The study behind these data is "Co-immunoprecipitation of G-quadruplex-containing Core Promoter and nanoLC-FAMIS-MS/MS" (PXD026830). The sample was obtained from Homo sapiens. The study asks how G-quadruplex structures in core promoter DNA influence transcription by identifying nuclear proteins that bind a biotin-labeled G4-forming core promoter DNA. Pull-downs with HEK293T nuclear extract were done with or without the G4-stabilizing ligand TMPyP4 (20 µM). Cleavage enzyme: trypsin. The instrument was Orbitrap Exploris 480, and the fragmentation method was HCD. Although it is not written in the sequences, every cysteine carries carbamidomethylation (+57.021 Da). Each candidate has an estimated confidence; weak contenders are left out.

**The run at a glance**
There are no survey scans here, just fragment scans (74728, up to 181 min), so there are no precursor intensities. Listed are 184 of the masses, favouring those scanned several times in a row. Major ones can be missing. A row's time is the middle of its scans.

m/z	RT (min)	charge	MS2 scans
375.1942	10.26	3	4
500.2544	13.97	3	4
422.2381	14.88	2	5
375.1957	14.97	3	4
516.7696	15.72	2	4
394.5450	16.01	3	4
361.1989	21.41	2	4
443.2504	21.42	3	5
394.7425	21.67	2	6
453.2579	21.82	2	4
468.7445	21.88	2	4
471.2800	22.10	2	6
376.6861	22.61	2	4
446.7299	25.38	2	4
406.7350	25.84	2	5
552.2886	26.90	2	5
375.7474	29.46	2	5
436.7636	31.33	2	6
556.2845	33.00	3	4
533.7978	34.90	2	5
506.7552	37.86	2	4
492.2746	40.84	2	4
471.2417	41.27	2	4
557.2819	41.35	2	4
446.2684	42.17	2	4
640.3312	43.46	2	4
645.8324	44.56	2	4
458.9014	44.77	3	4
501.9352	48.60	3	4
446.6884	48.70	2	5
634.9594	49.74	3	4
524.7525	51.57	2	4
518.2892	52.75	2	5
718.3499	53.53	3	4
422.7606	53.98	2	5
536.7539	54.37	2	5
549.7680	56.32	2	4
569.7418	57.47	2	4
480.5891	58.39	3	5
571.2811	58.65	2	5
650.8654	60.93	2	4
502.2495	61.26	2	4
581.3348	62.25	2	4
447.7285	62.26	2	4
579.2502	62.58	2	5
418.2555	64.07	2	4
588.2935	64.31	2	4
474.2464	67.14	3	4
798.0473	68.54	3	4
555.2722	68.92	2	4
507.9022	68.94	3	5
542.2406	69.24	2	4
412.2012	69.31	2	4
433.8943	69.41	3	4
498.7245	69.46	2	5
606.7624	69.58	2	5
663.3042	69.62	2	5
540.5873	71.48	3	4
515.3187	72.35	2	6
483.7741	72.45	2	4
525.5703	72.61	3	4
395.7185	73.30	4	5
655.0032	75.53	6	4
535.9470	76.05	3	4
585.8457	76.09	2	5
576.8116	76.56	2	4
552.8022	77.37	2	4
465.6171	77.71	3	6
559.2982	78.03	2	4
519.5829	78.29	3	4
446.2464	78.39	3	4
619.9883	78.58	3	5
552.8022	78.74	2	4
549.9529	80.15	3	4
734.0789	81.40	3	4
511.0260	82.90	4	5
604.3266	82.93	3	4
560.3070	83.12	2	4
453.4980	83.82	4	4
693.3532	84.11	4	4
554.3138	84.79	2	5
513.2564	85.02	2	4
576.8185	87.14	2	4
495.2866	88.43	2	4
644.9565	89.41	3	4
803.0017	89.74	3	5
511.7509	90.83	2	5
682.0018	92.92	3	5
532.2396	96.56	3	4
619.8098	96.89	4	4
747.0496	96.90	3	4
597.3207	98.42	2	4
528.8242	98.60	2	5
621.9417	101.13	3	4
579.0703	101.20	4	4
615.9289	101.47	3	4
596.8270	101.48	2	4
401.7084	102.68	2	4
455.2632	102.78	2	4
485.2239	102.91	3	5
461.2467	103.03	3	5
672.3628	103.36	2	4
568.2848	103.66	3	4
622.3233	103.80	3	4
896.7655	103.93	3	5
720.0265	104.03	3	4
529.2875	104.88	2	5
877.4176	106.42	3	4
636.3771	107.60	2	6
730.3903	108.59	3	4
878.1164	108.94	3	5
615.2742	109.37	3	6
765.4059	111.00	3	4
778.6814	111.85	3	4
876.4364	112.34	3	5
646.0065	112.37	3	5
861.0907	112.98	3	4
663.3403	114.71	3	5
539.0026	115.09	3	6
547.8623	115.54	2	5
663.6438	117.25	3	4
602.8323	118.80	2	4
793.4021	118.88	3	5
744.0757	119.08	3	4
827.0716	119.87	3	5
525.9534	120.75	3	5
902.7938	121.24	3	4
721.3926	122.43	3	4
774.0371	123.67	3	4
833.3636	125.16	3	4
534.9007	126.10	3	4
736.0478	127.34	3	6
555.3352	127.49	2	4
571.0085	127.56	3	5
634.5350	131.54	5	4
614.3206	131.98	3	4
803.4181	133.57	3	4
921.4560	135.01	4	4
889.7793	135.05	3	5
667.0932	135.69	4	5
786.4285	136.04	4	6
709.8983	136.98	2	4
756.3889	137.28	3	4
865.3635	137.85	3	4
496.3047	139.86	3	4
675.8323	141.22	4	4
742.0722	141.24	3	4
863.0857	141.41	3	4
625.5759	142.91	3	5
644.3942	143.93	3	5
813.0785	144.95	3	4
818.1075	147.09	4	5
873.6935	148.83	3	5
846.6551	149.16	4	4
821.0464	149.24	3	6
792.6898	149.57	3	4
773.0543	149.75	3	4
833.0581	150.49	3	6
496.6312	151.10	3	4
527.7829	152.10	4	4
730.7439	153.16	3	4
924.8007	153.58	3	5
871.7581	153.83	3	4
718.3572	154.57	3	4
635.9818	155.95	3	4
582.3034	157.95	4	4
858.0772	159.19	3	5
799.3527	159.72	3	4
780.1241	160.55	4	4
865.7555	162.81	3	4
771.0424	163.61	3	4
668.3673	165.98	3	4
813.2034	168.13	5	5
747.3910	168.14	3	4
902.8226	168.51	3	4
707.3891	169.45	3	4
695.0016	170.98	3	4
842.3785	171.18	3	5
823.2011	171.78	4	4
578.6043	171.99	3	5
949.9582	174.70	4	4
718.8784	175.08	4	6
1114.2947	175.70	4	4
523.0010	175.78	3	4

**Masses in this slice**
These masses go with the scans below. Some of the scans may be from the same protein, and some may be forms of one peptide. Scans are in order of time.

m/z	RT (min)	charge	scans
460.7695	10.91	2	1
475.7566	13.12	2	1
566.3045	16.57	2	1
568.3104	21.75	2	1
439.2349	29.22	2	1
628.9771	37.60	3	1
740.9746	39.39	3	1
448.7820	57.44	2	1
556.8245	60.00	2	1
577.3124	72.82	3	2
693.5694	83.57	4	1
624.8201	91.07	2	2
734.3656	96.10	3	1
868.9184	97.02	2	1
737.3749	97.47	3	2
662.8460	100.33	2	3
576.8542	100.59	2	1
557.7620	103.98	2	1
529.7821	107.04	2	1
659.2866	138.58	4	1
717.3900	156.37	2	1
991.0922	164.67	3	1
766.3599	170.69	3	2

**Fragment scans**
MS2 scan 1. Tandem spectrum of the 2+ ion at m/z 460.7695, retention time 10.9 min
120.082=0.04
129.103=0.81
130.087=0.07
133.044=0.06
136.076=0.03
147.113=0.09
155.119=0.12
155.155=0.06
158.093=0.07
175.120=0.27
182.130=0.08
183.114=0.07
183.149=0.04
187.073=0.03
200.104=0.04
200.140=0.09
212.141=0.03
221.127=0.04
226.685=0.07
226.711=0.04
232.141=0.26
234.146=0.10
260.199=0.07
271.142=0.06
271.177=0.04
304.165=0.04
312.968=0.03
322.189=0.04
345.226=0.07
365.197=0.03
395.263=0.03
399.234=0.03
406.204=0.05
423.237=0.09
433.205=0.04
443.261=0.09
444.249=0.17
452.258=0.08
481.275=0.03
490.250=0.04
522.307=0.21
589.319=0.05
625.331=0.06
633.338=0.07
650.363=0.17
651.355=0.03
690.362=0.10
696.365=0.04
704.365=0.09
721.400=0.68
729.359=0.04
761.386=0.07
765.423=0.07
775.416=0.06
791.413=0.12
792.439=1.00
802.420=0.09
Identified fragments: 175.120 [y1 +R], 322.189 [y2 +F], 423.237 [y3 +T], 522.307 [y4 +V], 650.363 [y5 +Q], 721.400 [y6 +A], 792.439 [y7 +A], 200.140 [b2 +KA], 271.177 [b3 +A], 399.234 [b4 +Q], 158.093 [y1-NH3], 633.338 [y5-NH3], 775.416 [y7-NH3], 182.130 [b2-H2O], 183.114 [b2-NH3], 481.275 [b5-NH3], 452.258 [precursor-NH3 2+], 200.104 [int. AQ], 271.142 [int. AAQ], 120.082 [imm(F)]
Matches:
- KAAQVTFR, very strong
Source protein: Coiled-coil domain-containing protein 137 (CCDC137, Q6PK04)

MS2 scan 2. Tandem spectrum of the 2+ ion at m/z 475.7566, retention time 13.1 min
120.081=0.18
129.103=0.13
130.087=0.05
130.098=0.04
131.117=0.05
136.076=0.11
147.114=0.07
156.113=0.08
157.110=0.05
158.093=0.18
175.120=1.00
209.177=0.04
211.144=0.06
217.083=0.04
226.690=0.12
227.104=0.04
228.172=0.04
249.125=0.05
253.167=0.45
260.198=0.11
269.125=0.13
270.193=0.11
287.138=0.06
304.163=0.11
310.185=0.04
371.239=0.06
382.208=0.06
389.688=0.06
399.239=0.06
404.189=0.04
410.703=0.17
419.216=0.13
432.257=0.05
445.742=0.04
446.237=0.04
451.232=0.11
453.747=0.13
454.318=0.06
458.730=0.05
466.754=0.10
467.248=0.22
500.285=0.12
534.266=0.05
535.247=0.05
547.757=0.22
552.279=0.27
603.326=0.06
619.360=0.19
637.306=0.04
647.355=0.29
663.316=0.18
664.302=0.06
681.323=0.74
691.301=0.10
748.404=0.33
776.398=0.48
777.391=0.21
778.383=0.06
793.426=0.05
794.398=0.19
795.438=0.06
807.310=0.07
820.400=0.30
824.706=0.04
Identified fragments: 175.120 [y1 +R], 304.163 [y2 +E], 451.232 [y3 +F], 552.279 [y4 +T], 681.323 [y5 +E], 419.216 [y6 2+ +R], 270.193 [b2 +LR], 399.239 [b3 +E], 500.285 [b4 +T], 647.355 [b5 +F], 776.398 [b6 +E], 157.110 [y1-H2O], 158.093 [y1-NH3], 287.138 [y2-NH3], 534.266 [y4-H2O], 535.247 [y4-NH3], 663.316 [y5-H2O], 664.302 [y5-NH3], 820.400 [y6-NH3], 410.703 [y6-NH3 2+], 253.167 [b2-NH3], 382.208 [b3-NH3], 371.239 [a3], 619.360 [a5], 748.404 [a6], 466.754 [precursor-H2O 2+], 467.248 [precursor-NH3 2+], 249.125 [int. TF], 120.081 [imm(F)]
Matches:
- LRETFER, very strong
Source protein: WW domain-binding protein 11 (WBP11, Q9Y2W2)

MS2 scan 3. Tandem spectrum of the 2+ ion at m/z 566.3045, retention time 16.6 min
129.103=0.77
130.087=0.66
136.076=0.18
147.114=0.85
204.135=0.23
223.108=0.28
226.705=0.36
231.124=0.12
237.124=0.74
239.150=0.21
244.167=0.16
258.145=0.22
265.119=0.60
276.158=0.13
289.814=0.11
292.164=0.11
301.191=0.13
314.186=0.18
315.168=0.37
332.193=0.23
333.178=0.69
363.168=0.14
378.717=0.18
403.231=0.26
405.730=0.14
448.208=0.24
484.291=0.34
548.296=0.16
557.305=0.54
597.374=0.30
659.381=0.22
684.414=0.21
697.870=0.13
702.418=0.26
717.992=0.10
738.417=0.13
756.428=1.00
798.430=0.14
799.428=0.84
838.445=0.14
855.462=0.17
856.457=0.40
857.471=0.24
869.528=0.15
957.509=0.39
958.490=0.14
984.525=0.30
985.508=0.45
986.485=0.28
Identified fragments: 147.114 [y1 +K], 204.135 [y2 +G], 332.193 [y3 +Q], 557.305 [y5 +QP], 258.145 [b2 +KE], 799.428 [b7], 129.103 [y1-H2O], 130.087 [y1-NH3], 315.168 [y3-NH3]
Matches:
- KEKMGQPQGK at M+1, weak
- KEKMGPQQGK at M+1, very weak
Source protein: Unconventional myosin-XVIIIb (MYO18B, Q8IUG5), if the peptide is right

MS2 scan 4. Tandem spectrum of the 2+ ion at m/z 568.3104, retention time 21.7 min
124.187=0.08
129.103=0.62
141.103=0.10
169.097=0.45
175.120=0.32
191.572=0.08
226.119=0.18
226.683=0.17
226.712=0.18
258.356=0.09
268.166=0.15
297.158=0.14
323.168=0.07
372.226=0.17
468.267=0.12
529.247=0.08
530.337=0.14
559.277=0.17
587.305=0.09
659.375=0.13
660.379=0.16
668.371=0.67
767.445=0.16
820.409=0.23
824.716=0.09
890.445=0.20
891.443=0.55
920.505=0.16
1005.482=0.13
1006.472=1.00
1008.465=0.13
Identified fragments: no assignments
Matches: no reliable match

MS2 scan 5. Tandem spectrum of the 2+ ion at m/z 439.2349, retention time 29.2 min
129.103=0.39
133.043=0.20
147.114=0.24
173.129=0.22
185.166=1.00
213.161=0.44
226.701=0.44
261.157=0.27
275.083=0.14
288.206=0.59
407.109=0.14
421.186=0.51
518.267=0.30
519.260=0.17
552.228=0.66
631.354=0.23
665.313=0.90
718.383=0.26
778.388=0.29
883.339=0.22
Identified fragments: 147.114 [y1 +K], 261.157 [y2 +N], 421.186 [y3 +C], 552.228 [y4 +M], 665.313 [y5 +L], 213.161 [b2 +VL], 129.103 [y1-H2O], 185.166 [a2], 275.083 [int. CN], 133.043 [imm(C(cam))]
Matches:
- VLLMCNK, very strong
Source protein: Large ribosomal subunit protein eL32 (RPL32, P62910)

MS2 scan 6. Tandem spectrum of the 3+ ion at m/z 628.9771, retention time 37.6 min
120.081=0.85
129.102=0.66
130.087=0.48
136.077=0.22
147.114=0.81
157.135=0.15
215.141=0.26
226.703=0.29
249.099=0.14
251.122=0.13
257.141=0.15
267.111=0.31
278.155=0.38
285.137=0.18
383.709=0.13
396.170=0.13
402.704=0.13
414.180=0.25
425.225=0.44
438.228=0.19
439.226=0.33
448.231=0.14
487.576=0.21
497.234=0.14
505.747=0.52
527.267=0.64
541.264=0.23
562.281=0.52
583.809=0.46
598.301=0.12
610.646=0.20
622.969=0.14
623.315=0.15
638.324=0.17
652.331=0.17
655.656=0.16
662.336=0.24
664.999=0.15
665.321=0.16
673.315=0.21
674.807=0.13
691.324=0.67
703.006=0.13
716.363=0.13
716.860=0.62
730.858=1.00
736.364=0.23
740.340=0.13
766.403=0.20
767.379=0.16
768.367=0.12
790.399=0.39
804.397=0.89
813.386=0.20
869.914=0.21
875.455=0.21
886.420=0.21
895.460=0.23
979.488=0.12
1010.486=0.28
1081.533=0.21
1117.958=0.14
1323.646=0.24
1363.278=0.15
Identified fragments: 147.114 [y1 +K], 562.281 [y5], 691.324 [y6 +E], 804.397 [y7 +L], 402.704 [y7 2+], 1081.533 [b9], 541.264 [b9 2+], 1323.646 [b11 +LE], 662.336 [b11 2+], 869.914 [b15 2+], 129.102 [y1-H2O], 130.087 [y1-NH3], 673.315 [y6-H2O], 622.969 [precursor-H2O 3+]
Matches:
- EELEKVHSQ(+0.98)LEQSEAK, very weak
Source protein: Unconventional myosin-XVIIIb (MYO18B, Q8IUG5), if the peptide is right

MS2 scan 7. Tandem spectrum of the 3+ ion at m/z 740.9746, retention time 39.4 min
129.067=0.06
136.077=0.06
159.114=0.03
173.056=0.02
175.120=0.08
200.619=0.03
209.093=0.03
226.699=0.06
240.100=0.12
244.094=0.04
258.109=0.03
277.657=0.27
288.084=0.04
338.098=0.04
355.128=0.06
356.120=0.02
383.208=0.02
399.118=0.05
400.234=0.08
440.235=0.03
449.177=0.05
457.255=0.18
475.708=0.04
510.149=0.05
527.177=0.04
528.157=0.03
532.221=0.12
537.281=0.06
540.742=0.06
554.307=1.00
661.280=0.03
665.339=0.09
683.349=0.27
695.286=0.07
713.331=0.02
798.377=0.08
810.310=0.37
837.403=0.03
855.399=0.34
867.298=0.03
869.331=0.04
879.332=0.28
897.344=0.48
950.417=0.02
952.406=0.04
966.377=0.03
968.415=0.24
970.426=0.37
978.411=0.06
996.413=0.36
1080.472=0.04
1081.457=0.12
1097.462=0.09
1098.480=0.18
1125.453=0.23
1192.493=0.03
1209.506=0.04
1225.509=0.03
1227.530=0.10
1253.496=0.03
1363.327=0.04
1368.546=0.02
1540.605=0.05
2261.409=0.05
Identified fragments: no assignments
Matches: unknown

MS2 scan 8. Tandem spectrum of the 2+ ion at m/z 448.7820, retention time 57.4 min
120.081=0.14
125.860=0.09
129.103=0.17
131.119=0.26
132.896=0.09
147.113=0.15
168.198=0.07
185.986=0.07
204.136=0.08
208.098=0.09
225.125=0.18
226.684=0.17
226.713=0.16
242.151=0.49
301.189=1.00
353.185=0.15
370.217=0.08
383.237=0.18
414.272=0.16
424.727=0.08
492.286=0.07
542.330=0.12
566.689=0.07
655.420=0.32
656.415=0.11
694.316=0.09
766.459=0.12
Identified fragments: 147.113 [y1 +K], 204.136 [y2 +G], 301.189 [y3 +P], 414.272 [y4 +L], 542.330 [y5 +Q], 655.420 [y6 +L], 242.151 [b2 +IQ], 129.103 [y1-H2O], 225.125 [b2-NH3]
Matches:
- IQLQLPGK, very strong
Source protein: Rho guanine nucleotide exchange factor 10 (ARHGEF10, O15013)

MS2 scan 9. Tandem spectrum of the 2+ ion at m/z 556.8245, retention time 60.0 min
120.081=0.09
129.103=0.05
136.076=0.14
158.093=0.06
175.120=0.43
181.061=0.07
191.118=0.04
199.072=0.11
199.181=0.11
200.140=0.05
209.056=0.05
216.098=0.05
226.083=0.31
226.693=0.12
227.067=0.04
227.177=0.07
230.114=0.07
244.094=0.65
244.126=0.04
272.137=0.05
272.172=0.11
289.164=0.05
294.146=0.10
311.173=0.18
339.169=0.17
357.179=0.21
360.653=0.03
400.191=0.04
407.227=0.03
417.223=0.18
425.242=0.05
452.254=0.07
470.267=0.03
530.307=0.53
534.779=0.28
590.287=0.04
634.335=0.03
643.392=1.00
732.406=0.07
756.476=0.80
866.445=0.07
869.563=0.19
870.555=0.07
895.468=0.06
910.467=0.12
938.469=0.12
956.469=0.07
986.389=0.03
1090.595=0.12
Identified fragments: 175.120 [y1 +R], 530.307 [y4 +QNI], 643.392 [y5 +L], 756.476 [y6 +L], 869.563 [y7 +L], 244.094 [b2 +DQ], 357.179 [b3 +L], 470.267 [b4 +L], 158.093 [y1-NH3], 226.083 [b2-H2O], 227.067 [b2-NH3], 339.169 [b3-H2O], 452.254 [b4-H2O], 216.098 [a2], 199.181 [int. LL-CO], 227.177 [int. LL]
Matches:
- DQLLLQNIR, very strong
Source protein: Condensin-2 complex subunit D3 (NCAPD3, P42695)

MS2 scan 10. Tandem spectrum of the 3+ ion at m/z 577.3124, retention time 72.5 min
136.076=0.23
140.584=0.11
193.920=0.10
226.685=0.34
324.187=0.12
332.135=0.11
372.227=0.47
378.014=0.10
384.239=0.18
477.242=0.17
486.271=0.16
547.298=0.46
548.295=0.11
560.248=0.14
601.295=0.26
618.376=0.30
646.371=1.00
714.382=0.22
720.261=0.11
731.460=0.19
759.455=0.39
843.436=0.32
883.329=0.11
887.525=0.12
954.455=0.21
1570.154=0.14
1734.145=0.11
Identified fragments: no assignments
Matches: unknown

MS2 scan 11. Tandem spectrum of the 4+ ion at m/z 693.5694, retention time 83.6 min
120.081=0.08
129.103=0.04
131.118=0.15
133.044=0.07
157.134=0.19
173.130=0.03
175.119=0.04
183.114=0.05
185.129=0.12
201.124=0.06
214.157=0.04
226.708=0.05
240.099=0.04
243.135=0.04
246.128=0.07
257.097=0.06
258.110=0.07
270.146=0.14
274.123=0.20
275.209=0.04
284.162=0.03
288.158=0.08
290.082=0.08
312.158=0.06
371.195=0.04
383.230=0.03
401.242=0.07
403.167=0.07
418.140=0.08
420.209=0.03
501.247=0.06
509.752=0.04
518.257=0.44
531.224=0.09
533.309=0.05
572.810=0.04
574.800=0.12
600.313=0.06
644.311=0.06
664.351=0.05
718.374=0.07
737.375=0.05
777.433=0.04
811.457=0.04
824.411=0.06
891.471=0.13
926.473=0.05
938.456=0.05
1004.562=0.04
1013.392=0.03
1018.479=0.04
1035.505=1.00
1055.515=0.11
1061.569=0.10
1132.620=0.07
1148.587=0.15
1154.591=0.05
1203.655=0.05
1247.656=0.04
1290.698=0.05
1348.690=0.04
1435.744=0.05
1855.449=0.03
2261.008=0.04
Identified fragments: 275.209 [y2 +KK], 926.473 [y8], 1055.515 [y9 +E], 1154.591 [y10 +V], 185.129 [b2 +LA], 129.103 [y1-H2O], 157.134 [a2], 120.081 [imm(F)], 133.044 [imm(C(cam))]
Matches:
- LALEEENHMGWFCVEDDGNHIKK, strong
Source protein: Rho guanine nucleotide exchange factor 10 (ARHGEF10, O15013)

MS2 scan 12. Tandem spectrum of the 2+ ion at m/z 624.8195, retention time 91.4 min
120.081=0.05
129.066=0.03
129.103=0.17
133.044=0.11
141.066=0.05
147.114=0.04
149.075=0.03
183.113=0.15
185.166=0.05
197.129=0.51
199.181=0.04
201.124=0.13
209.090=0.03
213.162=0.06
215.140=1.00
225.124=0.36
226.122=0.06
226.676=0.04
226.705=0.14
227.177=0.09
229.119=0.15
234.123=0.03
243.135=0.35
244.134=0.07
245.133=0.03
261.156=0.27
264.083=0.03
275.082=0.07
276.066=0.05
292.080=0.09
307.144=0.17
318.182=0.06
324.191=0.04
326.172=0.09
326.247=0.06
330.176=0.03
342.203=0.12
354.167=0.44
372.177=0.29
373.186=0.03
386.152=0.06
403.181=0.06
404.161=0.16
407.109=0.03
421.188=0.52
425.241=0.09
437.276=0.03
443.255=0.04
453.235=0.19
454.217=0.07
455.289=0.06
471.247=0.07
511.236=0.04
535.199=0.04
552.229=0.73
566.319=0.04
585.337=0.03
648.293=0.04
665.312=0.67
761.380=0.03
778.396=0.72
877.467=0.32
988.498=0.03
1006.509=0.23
Against scan 5, this peptide measures about 371.17 Da heavier. The peaks in common include scan 5's y1, y2, y3, y4 and y5.
Identified fragments: 147.114 [y1 +K], 261.156 [y2 +N], 421.188 [y3 +C], 552.229 [y4 +M], 665.312 [y5 +L], 778.396 [y6 +L], 877.467 [y7 +V], 1006.509 [y8 +E], 243.135 [b2 +EL], 372.177 [b3 +E], 471.247 [b4 +V], 129.103 [y1-H2O], 403.181 [y3-H2O], 404.161 [y3-NH3], 535.199 [y4-NH3], 648.293 [y5-NH3], 225.124 [b2-H2O], 354.167 [b3-H2O], 453.235 [b4-H2O], 566.319 [b5-H2O], 215.140 [a2], 443.255 [a4], 185.166 [int. VL-CO], 199.181 [int. LL-CO], 201.124 [int. EV-CO], 213.162 [int. VL], 227.177 [int. LL], 229.119 [int. EV], 245.133 [int. LM], 264.083 [int. MC-CO], 275.082 [int. CN], 292.080 [int. MC], 324.191 [int. LEV-H2O], 326.247 [int. VLL], 342.203 [int. LEV], 455.289 [int. LEVL], 133.044 [imm(C(cam))]
Matches:
- ELEVLLMCNK, very strong
Source protein: Large ribosomal subunit protein eL32 (RPL32, P62910)

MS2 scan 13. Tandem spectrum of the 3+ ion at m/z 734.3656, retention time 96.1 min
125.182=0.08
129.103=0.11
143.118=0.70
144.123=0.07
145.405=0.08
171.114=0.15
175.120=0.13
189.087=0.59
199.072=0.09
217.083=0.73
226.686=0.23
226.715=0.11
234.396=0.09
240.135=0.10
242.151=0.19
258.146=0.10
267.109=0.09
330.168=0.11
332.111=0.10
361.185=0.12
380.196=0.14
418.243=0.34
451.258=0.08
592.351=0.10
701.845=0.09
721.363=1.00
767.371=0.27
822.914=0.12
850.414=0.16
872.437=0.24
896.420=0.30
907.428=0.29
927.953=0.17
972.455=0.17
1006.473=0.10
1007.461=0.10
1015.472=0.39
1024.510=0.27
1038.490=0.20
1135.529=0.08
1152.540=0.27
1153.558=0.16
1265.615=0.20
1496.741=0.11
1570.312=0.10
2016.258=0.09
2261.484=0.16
Identified fragments: 175.120 [y1 +R], 721.363 [y6], 361.185 [y6 2+], 1038.490 [y9 +TTD], 1152.540 [y10 +N], 1265.615 [y11 +L], 701.845 [y12 2+ +H], 822.914 [y14 2+ +LE], 872.437 [y15 2+ +V], 217.083 [b2 +SE], 330.168 [b3 +I], 927.953 [y16-NH3 2+], 199.072 [b2-H2O], 189.087 [a2], 242.151 [int. IQ], 267.109 [int. EH], 380.196 [int. LEH]
Matches:
- SEIQVLEHLNTTDPNSTFR, very strong
Source protein: Dual specificity protein kinase CLK1 (CLK1, P49759)
Likely also present: GLSEDTTEETLKESFDGSVR, 3+, precursor 734.01. Ions: 171.114 [b2], 258.146 [b3], 418.243 [y4], 767.371 [y7], 896.420 [y8], 1024.510 [y9]

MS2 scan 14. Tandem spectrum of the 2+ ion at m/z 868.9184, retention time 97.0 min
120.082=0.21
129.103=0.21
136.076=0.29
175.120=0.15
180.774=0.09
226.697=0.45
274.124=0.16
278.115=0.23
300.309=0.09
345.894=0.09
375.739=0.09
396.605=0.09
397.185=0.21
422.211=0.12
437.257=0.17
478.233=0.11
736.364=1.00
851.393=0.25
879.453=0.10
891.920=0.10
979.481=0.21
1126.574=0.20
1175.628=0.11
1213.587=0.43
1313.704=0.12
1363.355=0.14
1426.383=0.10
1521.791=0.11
Identified fragments: 175.120 [y1 +R], 437.257 [y3 +YV], 736.364 [y6 +PSD], 851.393 [y7 +D], 979.481 [y8 +K], 1126.574 [y9 +F], 1213.587 [y10 +S], 278.115 [b3 +GYG], 478.233 [int. SFKD], 120.082 [imm(F)], 136.076 [imm(Y)]
Matches:
- GYGFVSFKDPSDYVR, very strong
Source protein: RNA-binding protein 42 (RBM42, Q9BTD8)

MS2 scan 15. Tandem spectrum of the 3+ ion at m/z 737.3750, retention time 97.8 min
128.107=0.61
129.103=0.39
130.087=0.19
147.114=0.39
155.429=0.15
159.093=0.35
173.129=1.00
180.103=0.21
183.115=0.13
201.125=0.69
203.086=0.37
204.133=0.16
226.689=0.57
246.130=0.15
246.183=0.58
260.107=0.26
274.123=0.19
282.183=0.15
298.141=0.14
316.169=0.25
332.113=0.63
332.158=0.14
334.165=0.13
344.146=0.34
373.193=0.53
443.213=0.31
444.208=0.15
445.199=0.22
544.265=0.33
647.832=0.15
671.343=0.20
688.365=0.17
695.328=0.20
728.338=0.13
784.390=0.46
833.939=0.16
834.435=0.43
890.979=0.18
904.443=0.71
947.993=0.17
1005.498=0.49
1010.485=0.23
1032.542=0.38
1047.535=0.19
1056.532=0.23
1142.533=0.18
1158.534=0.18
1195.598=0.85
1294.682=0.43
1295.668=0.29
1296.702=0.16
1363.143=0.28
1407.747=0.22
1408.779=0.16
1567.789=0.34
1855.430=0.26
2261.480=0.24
Identified fragments: 147.114 [y1 +K], 246.183 [y2 +V], 688.365 [y6], 904.443 [y8 +TD], 1032.542 [y9 +K], 1195.598 [y10 +Y], 1294.682 [y11 +V], 647.832 [y11 2+], 1407.747 [y12 +L], 1567.789 [y13 +C], 784.390 [y13 2+], 833.939 [y14 2+ +V], 947.993 [y16 2+ +DL], 1005.498 [y17 2+ +D], 201.125 [b2 +VT], 544.265 [b5 +DDL], 129.103 [y1-H2O], 130.087 [y1-NH3], 671.343 [y6-NH3], 444.208 [y8-NH3 2+], 183.115 [b2-H2O], 298.141 [b3-H2O], 173.129 [a2], 246.130 [int. CL-CO], 260.107 [int. VC], 274.123 [int. CL], 332.113 [int. TDD], 344.146 [int. DDL], 373.193 [int. LVC], 443.213 [int. DDLV], 445.199 [int. TDDL]
Matches:
- VTDDLVCLVYKTDQAQDVK, very strong
Source protein: Signal recognition particle 9 kDa protein (SRP9, P49458)

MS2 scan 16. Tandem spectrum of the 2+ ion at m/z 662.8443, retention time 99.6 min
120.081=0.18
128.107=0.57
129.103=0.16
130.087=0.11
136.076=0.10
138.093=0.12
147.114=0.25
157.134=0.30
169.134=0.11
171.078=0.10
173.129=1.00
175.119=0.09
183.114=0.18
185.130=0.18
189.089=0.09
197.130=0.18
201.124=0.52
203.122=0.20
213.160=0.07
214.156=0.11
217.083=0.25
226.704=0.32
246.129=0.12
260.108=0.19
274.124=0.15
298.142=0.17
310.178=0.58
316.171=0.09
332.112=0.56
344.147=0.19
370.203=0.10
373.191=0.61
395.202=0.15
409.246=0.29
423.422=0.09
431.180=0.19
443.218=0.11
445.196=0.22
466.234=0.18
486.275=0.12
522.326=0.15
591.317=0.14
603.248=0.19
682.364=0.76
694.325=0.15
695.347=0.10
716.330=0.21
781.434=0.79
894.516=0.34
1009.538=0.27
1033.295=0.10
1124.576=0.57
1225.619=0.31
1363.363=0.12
Relative to scan 15, this peptide measures about 885.43 Da lighter. Shared peaks include scan 15's b2 and y1. Shifted by that mass: scan 15's y10 to 310.178 (y2 here), y11 to 409.246 (y3 here), y12 to 522.326 (y4 here), y13 to 682.364 (y5 here).
Identified fragments: 147.114 [y1 +K], 310.178 [y2 +Y], 409.246 [y3 +V], 522.326 [y4 +L], 682.364 [y5 +C], 781.434 [y6 +V], 894.516 [y7 +L], 1009.538 [y8 +D], 1124.576 [y9 +D], 1225.619 [y10 +T], 201.124 [b2 +VT], 431.180 [b4 +DD], 129.103 [y1-H2O], 130.087 [y1-NH3], 183.114 [b2-H2O], 298.142 [b3-H2O], 173.129 [a2], 189.089 [int. TD-CO], 213.160 [int. LV], 217.083 [int. TD], 246.129 [int. CL-CO], 260.108 [int. VC], 274.124 [int. CL], 332.112 [int. TDD], 344.147 [int. DDL], 373.191 [int. LVC], 443.218 [int. DDLV], 445.196 [int. TDDL], 486.275 [int. LVCL], 136.076 [imm(Y)]
Matches:
- VTDDLVCLVYK, very strong
Source protein: Signal recognition particle 9 kDa protein (SRP9, P49458)

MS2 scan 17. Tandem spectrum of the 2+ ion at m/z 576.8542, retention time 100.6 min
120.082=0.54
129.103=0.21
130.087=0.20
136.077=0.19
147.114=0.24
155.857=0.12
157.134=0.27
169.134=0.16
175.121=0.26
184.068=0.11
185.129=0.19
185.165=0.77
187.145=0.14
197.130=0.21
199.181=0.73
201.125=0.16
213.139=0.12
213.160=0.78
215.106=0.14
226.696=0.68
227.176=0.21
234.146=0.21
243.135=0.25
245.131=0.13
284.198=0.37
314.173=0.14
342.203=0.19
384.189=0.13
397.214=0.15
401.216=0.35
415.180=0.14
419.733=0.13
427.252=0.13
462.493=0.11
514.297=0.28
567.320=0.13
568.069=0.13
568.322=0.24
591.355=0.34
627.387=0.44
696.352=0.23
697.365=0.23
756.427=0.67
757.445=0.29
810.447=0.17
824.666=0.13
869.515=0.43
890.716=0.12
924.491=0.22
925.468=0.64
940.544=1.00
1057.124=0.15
Identified fragments: 175.121 [y1 +R], 401.216 [y3 +PE], 514.297 [y4 +L], 627.387 [y5 +I], 756.427 [y6 +E], 869.515 [y7 +L], 940.544 [y8 +A], 213.160 [b2 +VL], 284.198 [b3 +A], 384.189 [y3-NH3], 185.165 [a2], 314.173 [int. ALE]
Matches:
- VLALEILPER, very strong
Source protein: Spindlin-4 (SPIN4, Q56A73)

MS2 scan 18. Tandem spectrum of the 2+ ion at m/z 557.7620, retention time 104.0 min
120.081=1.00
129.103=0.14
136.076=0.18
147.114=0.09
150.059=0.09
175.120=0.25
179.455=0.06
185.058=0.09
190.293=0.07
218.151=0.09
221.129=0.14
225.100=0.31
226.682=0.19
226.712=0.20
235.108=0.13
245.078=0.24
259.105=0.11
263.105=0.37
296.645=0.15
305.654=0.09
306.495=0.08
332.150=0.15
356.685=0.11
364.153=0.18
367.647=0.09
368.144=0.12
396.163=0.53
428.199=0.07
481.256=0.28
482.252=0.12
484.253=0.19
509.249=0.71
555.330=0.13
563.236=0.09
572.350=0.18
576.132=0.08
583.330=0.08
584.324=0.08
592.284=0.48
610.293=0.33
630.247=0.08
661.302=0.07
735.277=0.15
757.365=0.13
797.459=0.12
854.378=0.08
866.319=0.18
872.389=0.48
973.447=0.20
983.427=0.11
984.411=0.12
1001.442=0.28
Identified fragments: no assignments
Matches: unidentified

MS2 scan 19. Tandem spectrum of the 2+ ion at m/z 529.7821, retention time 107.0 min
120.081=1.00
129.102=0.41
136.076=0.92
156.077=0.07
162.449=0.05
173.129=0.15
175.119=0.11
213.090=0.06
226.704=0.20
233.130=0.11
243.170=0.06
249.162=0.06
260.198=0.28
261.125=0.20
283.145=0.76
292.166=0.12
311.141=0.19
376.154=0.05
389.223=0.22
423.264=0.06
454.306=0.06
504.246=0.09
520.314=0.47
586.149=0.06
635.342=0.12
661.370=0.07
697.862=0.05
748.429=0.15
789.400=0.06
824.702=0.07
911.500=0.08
Identified fragments: 260.198 [y2 +KL], 423.264 [y3 +Y], 520.314 [y4 +P], 635.342 [y5 +D], 748.429 [y6 +I], 911.500 [y7 +Y], 311.141 [b2 +FY], 243.170 [y2-NH3], 283.145 [a2], 213.090 [int. DP], 233.130 [int. PY-CO], 261.125 [int. PY], 292.166 [int. YK], 376.154 [int. DPY], 389.223 [int. PYK], 504.246 [int. DPYK], 120.081 [imm(F)], 136.076 [imm(Y)]
Matches:
- FYIDPYKL, very strong
Source protein: H/ACA ribonucleoprotein complex subunit 1 (GAR1, Q9NY12)

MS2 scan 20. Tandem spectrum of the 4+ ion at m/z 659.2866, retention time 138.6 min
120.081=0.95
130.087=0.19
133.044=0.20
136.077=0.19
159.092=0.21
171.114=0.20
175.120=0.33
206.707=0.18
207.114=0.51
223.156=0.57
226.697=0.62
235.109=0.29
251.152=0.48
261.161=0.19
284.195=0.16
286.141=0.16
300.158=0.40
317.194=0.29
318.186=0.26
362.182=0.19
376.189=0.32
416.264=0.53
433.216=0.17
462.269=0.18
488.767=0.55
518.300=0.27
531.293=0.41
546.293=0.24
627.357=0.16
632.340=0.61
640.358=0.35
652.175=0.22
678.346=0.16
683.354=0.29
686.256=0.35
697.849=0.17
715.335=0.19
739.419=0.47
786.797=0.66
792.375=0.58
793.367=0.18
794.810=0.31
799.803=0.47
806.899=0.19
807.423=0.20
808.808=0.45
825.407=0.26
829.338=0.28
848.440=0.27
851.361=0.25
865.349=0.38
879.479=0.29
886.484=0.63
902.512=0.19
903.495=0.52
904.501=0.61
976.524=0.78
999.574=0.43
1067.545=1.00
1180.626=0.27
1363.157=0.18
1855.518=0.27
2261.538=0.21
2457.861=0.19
Identified fragments: no assignments
Matches: unassigned

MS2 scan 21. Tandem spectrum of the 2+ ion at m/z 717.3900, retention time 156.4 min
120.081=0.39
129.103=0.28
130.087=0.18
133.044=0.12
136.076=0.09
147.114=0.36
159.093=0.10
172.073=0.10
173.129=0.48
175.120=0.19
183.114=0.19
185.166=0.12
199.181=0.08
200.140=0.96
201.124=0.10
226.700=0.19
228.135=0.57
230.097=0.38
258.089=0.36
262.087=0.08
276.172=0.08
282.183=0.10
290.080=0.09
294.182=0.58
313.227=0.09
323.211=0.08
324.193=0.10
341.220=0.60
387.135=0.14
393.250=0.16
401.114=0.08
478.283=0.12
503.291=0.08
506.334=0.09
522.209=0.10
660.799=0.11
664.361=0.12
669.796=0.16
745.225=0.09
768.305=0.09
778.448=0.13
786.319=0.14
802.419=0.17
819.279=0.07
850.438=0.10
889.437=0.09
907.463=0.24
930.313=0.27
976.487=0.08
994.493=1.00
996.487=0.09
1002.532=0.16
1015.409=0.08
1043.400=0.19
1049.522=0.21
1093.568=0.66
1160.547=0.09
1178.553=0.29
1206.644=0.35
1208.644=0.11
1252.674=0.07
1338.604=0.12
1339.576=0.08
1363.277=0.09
Identified fragments: 175.120 [y1 +R], 478.283 [y4 +GFV], 664.361 [y5 +W], 850.438 [y6 +W], 907.463 [y7 +G], 994.493 [y8 +S], 1093.568 [y9 +V], 1206.644 [y10 +L], 228.135 [b2 +NL], 341.220 [b3 +L], 976.487 [y8-H2O], 323.211 [b3-H2O], 324.193 [b3-NH3], 200.140 [a2], 313.227 [a3], 120.081 [imm(F)], 159.093 [imm(W)]
Matches:
- NLLVSGWWGFVR, very strong
Source protein: Delta(14)-sterol reductase LBR (LBR, Q14739)

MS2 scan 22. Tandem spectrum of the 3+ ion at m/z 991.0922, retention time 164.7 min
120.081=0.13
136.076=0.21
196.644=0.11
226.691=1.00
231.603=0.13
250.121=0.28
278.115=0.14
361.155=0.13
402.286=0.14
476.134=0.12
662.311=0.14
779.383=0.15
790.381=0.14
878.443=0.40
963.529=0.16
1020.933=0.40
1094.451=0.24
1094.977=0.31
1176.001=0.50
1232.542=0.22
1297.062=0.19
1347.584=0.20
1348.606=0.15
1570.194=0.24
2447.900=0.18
Identified fragments: 662.311 [y5], 1020.933 [y16 2+], 1176.001 [y18 2+ +YF], 1232.542 [y19 2+ +I], 1297.062 [y20 2+ +E], 1347.584 [y21 2+ +T], 278.115 [b2 +NY], 361.155 [b3-H2O], 250.121 [a2], 120.081 [imm(F)], 136.076 [imm(Y)]
Matches:
- NYTEIYFPDMQEEEAWLQQCAQR with a sodium ion in place of a proton (+21.982 Da) (unlocalised), weak
Source protein: BEN domain-containing protein 3 (BEND3, Q5T5X7), if the peptide is right

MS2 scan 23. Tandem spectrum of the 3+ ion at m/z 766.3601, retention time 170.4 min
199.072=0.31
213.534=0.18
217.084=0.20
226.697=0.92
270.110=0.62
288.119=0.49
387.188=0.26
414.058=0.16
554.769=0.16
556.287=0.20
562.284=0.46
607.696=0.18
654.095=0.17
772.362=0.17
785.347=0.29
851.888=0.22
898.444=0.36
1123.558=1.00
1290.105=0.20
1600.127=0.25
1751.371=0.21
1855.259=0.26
Identified fragments: 556.287 [y4], 785.347 [y6 +ND], 898.444 [y7 +L], 1123.558 [y9 +PQ], 562.284 [y9 2+], 217.084 [b2 +DT], 288.119 [b3 +A], 387.188 [b4 +V], 772.362 [b7 +WQA], 199.072 [b2-H2O], 270.110 [b3-H2O]
Matches:
- DTAVWQAECLPQLNDFFSR, strong
Source protein: BEN domain-containing protein 3 (BEND3, Q5T5X7)

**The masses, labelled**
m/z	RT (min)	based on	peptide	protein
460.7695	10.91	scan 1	KAAQVTFR	CCDC137
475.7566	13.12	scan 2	LRETFER	WBP11
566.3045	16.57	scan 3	KEKMGQPQGK at M+1 (uncertain)	MYO18B, if the peptide is right
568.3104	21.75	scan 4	unknown	-
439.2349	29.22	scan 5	VLLMCNK	RPL32
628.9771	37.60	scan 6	EELEKVHSQ(+0.98)LEQSEAK (only a guess)	MYO18B, if the peptide is right
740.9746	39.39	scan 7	unknown	-
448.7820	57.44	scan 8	IQLQLPGK	ARHGEF10
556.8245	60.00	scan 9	DQLLLQNIR	NCAPD3
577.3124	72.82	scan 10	unknown	-
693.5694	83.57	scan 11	LALEEENHMGWFCVEDDGNHIKK	ARHGEF10
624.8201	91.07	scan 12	ELEVLLMCNK	RPL32
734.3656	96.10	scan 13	SEIQVLEHLNTTDPNSTFR	CLK1
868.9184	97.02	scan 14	GYGFVSFKDPSDYVR	RBM42
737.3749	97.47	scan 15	VTDDLVCLVYKTDQAQDVK	SRP9
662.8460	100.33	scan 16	VTDDLVCLVYK	SRP9
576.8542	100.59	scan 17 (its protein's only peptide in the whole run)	VLALEILPER	SPIN4 (rests on one peptide)
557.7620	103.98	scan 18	unknown	-
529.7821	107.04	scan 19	FYIDPYKL	GAR1
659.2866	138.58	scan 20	unknown	-
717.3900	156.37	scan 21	NLLVSGWWGFVR	LBR
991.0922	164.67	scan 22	NYTEIYFPDMQEEEAWLQQCAQR + a sodium ion in place of a proton (+21.982 Da) (site open) (only a guess)	BEND3, if the peptide is right
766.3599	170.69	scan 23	DTAVWQAECLPQLNDFFSR	BEND3

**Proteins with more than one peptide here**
- Scans 5 and 12: 2 peptides of Large ribosomal subunit protein eL32 (RPL32, P62910). These scans cover residues 84-93 of its 135 residues.
- Scans 8 and 11: 2 peptides of Rho guanine nucleotide exchange factor 10 (ARHGEF10, O15013). These scans cover residues 811-818 and 852-874 of its 1369 residues.
- Scans 15 and 16: 2 peptides of Signal recognition particle 9 kDa protein (SRP9, P49458). These scans cover residues 42-60 of its 86 residues.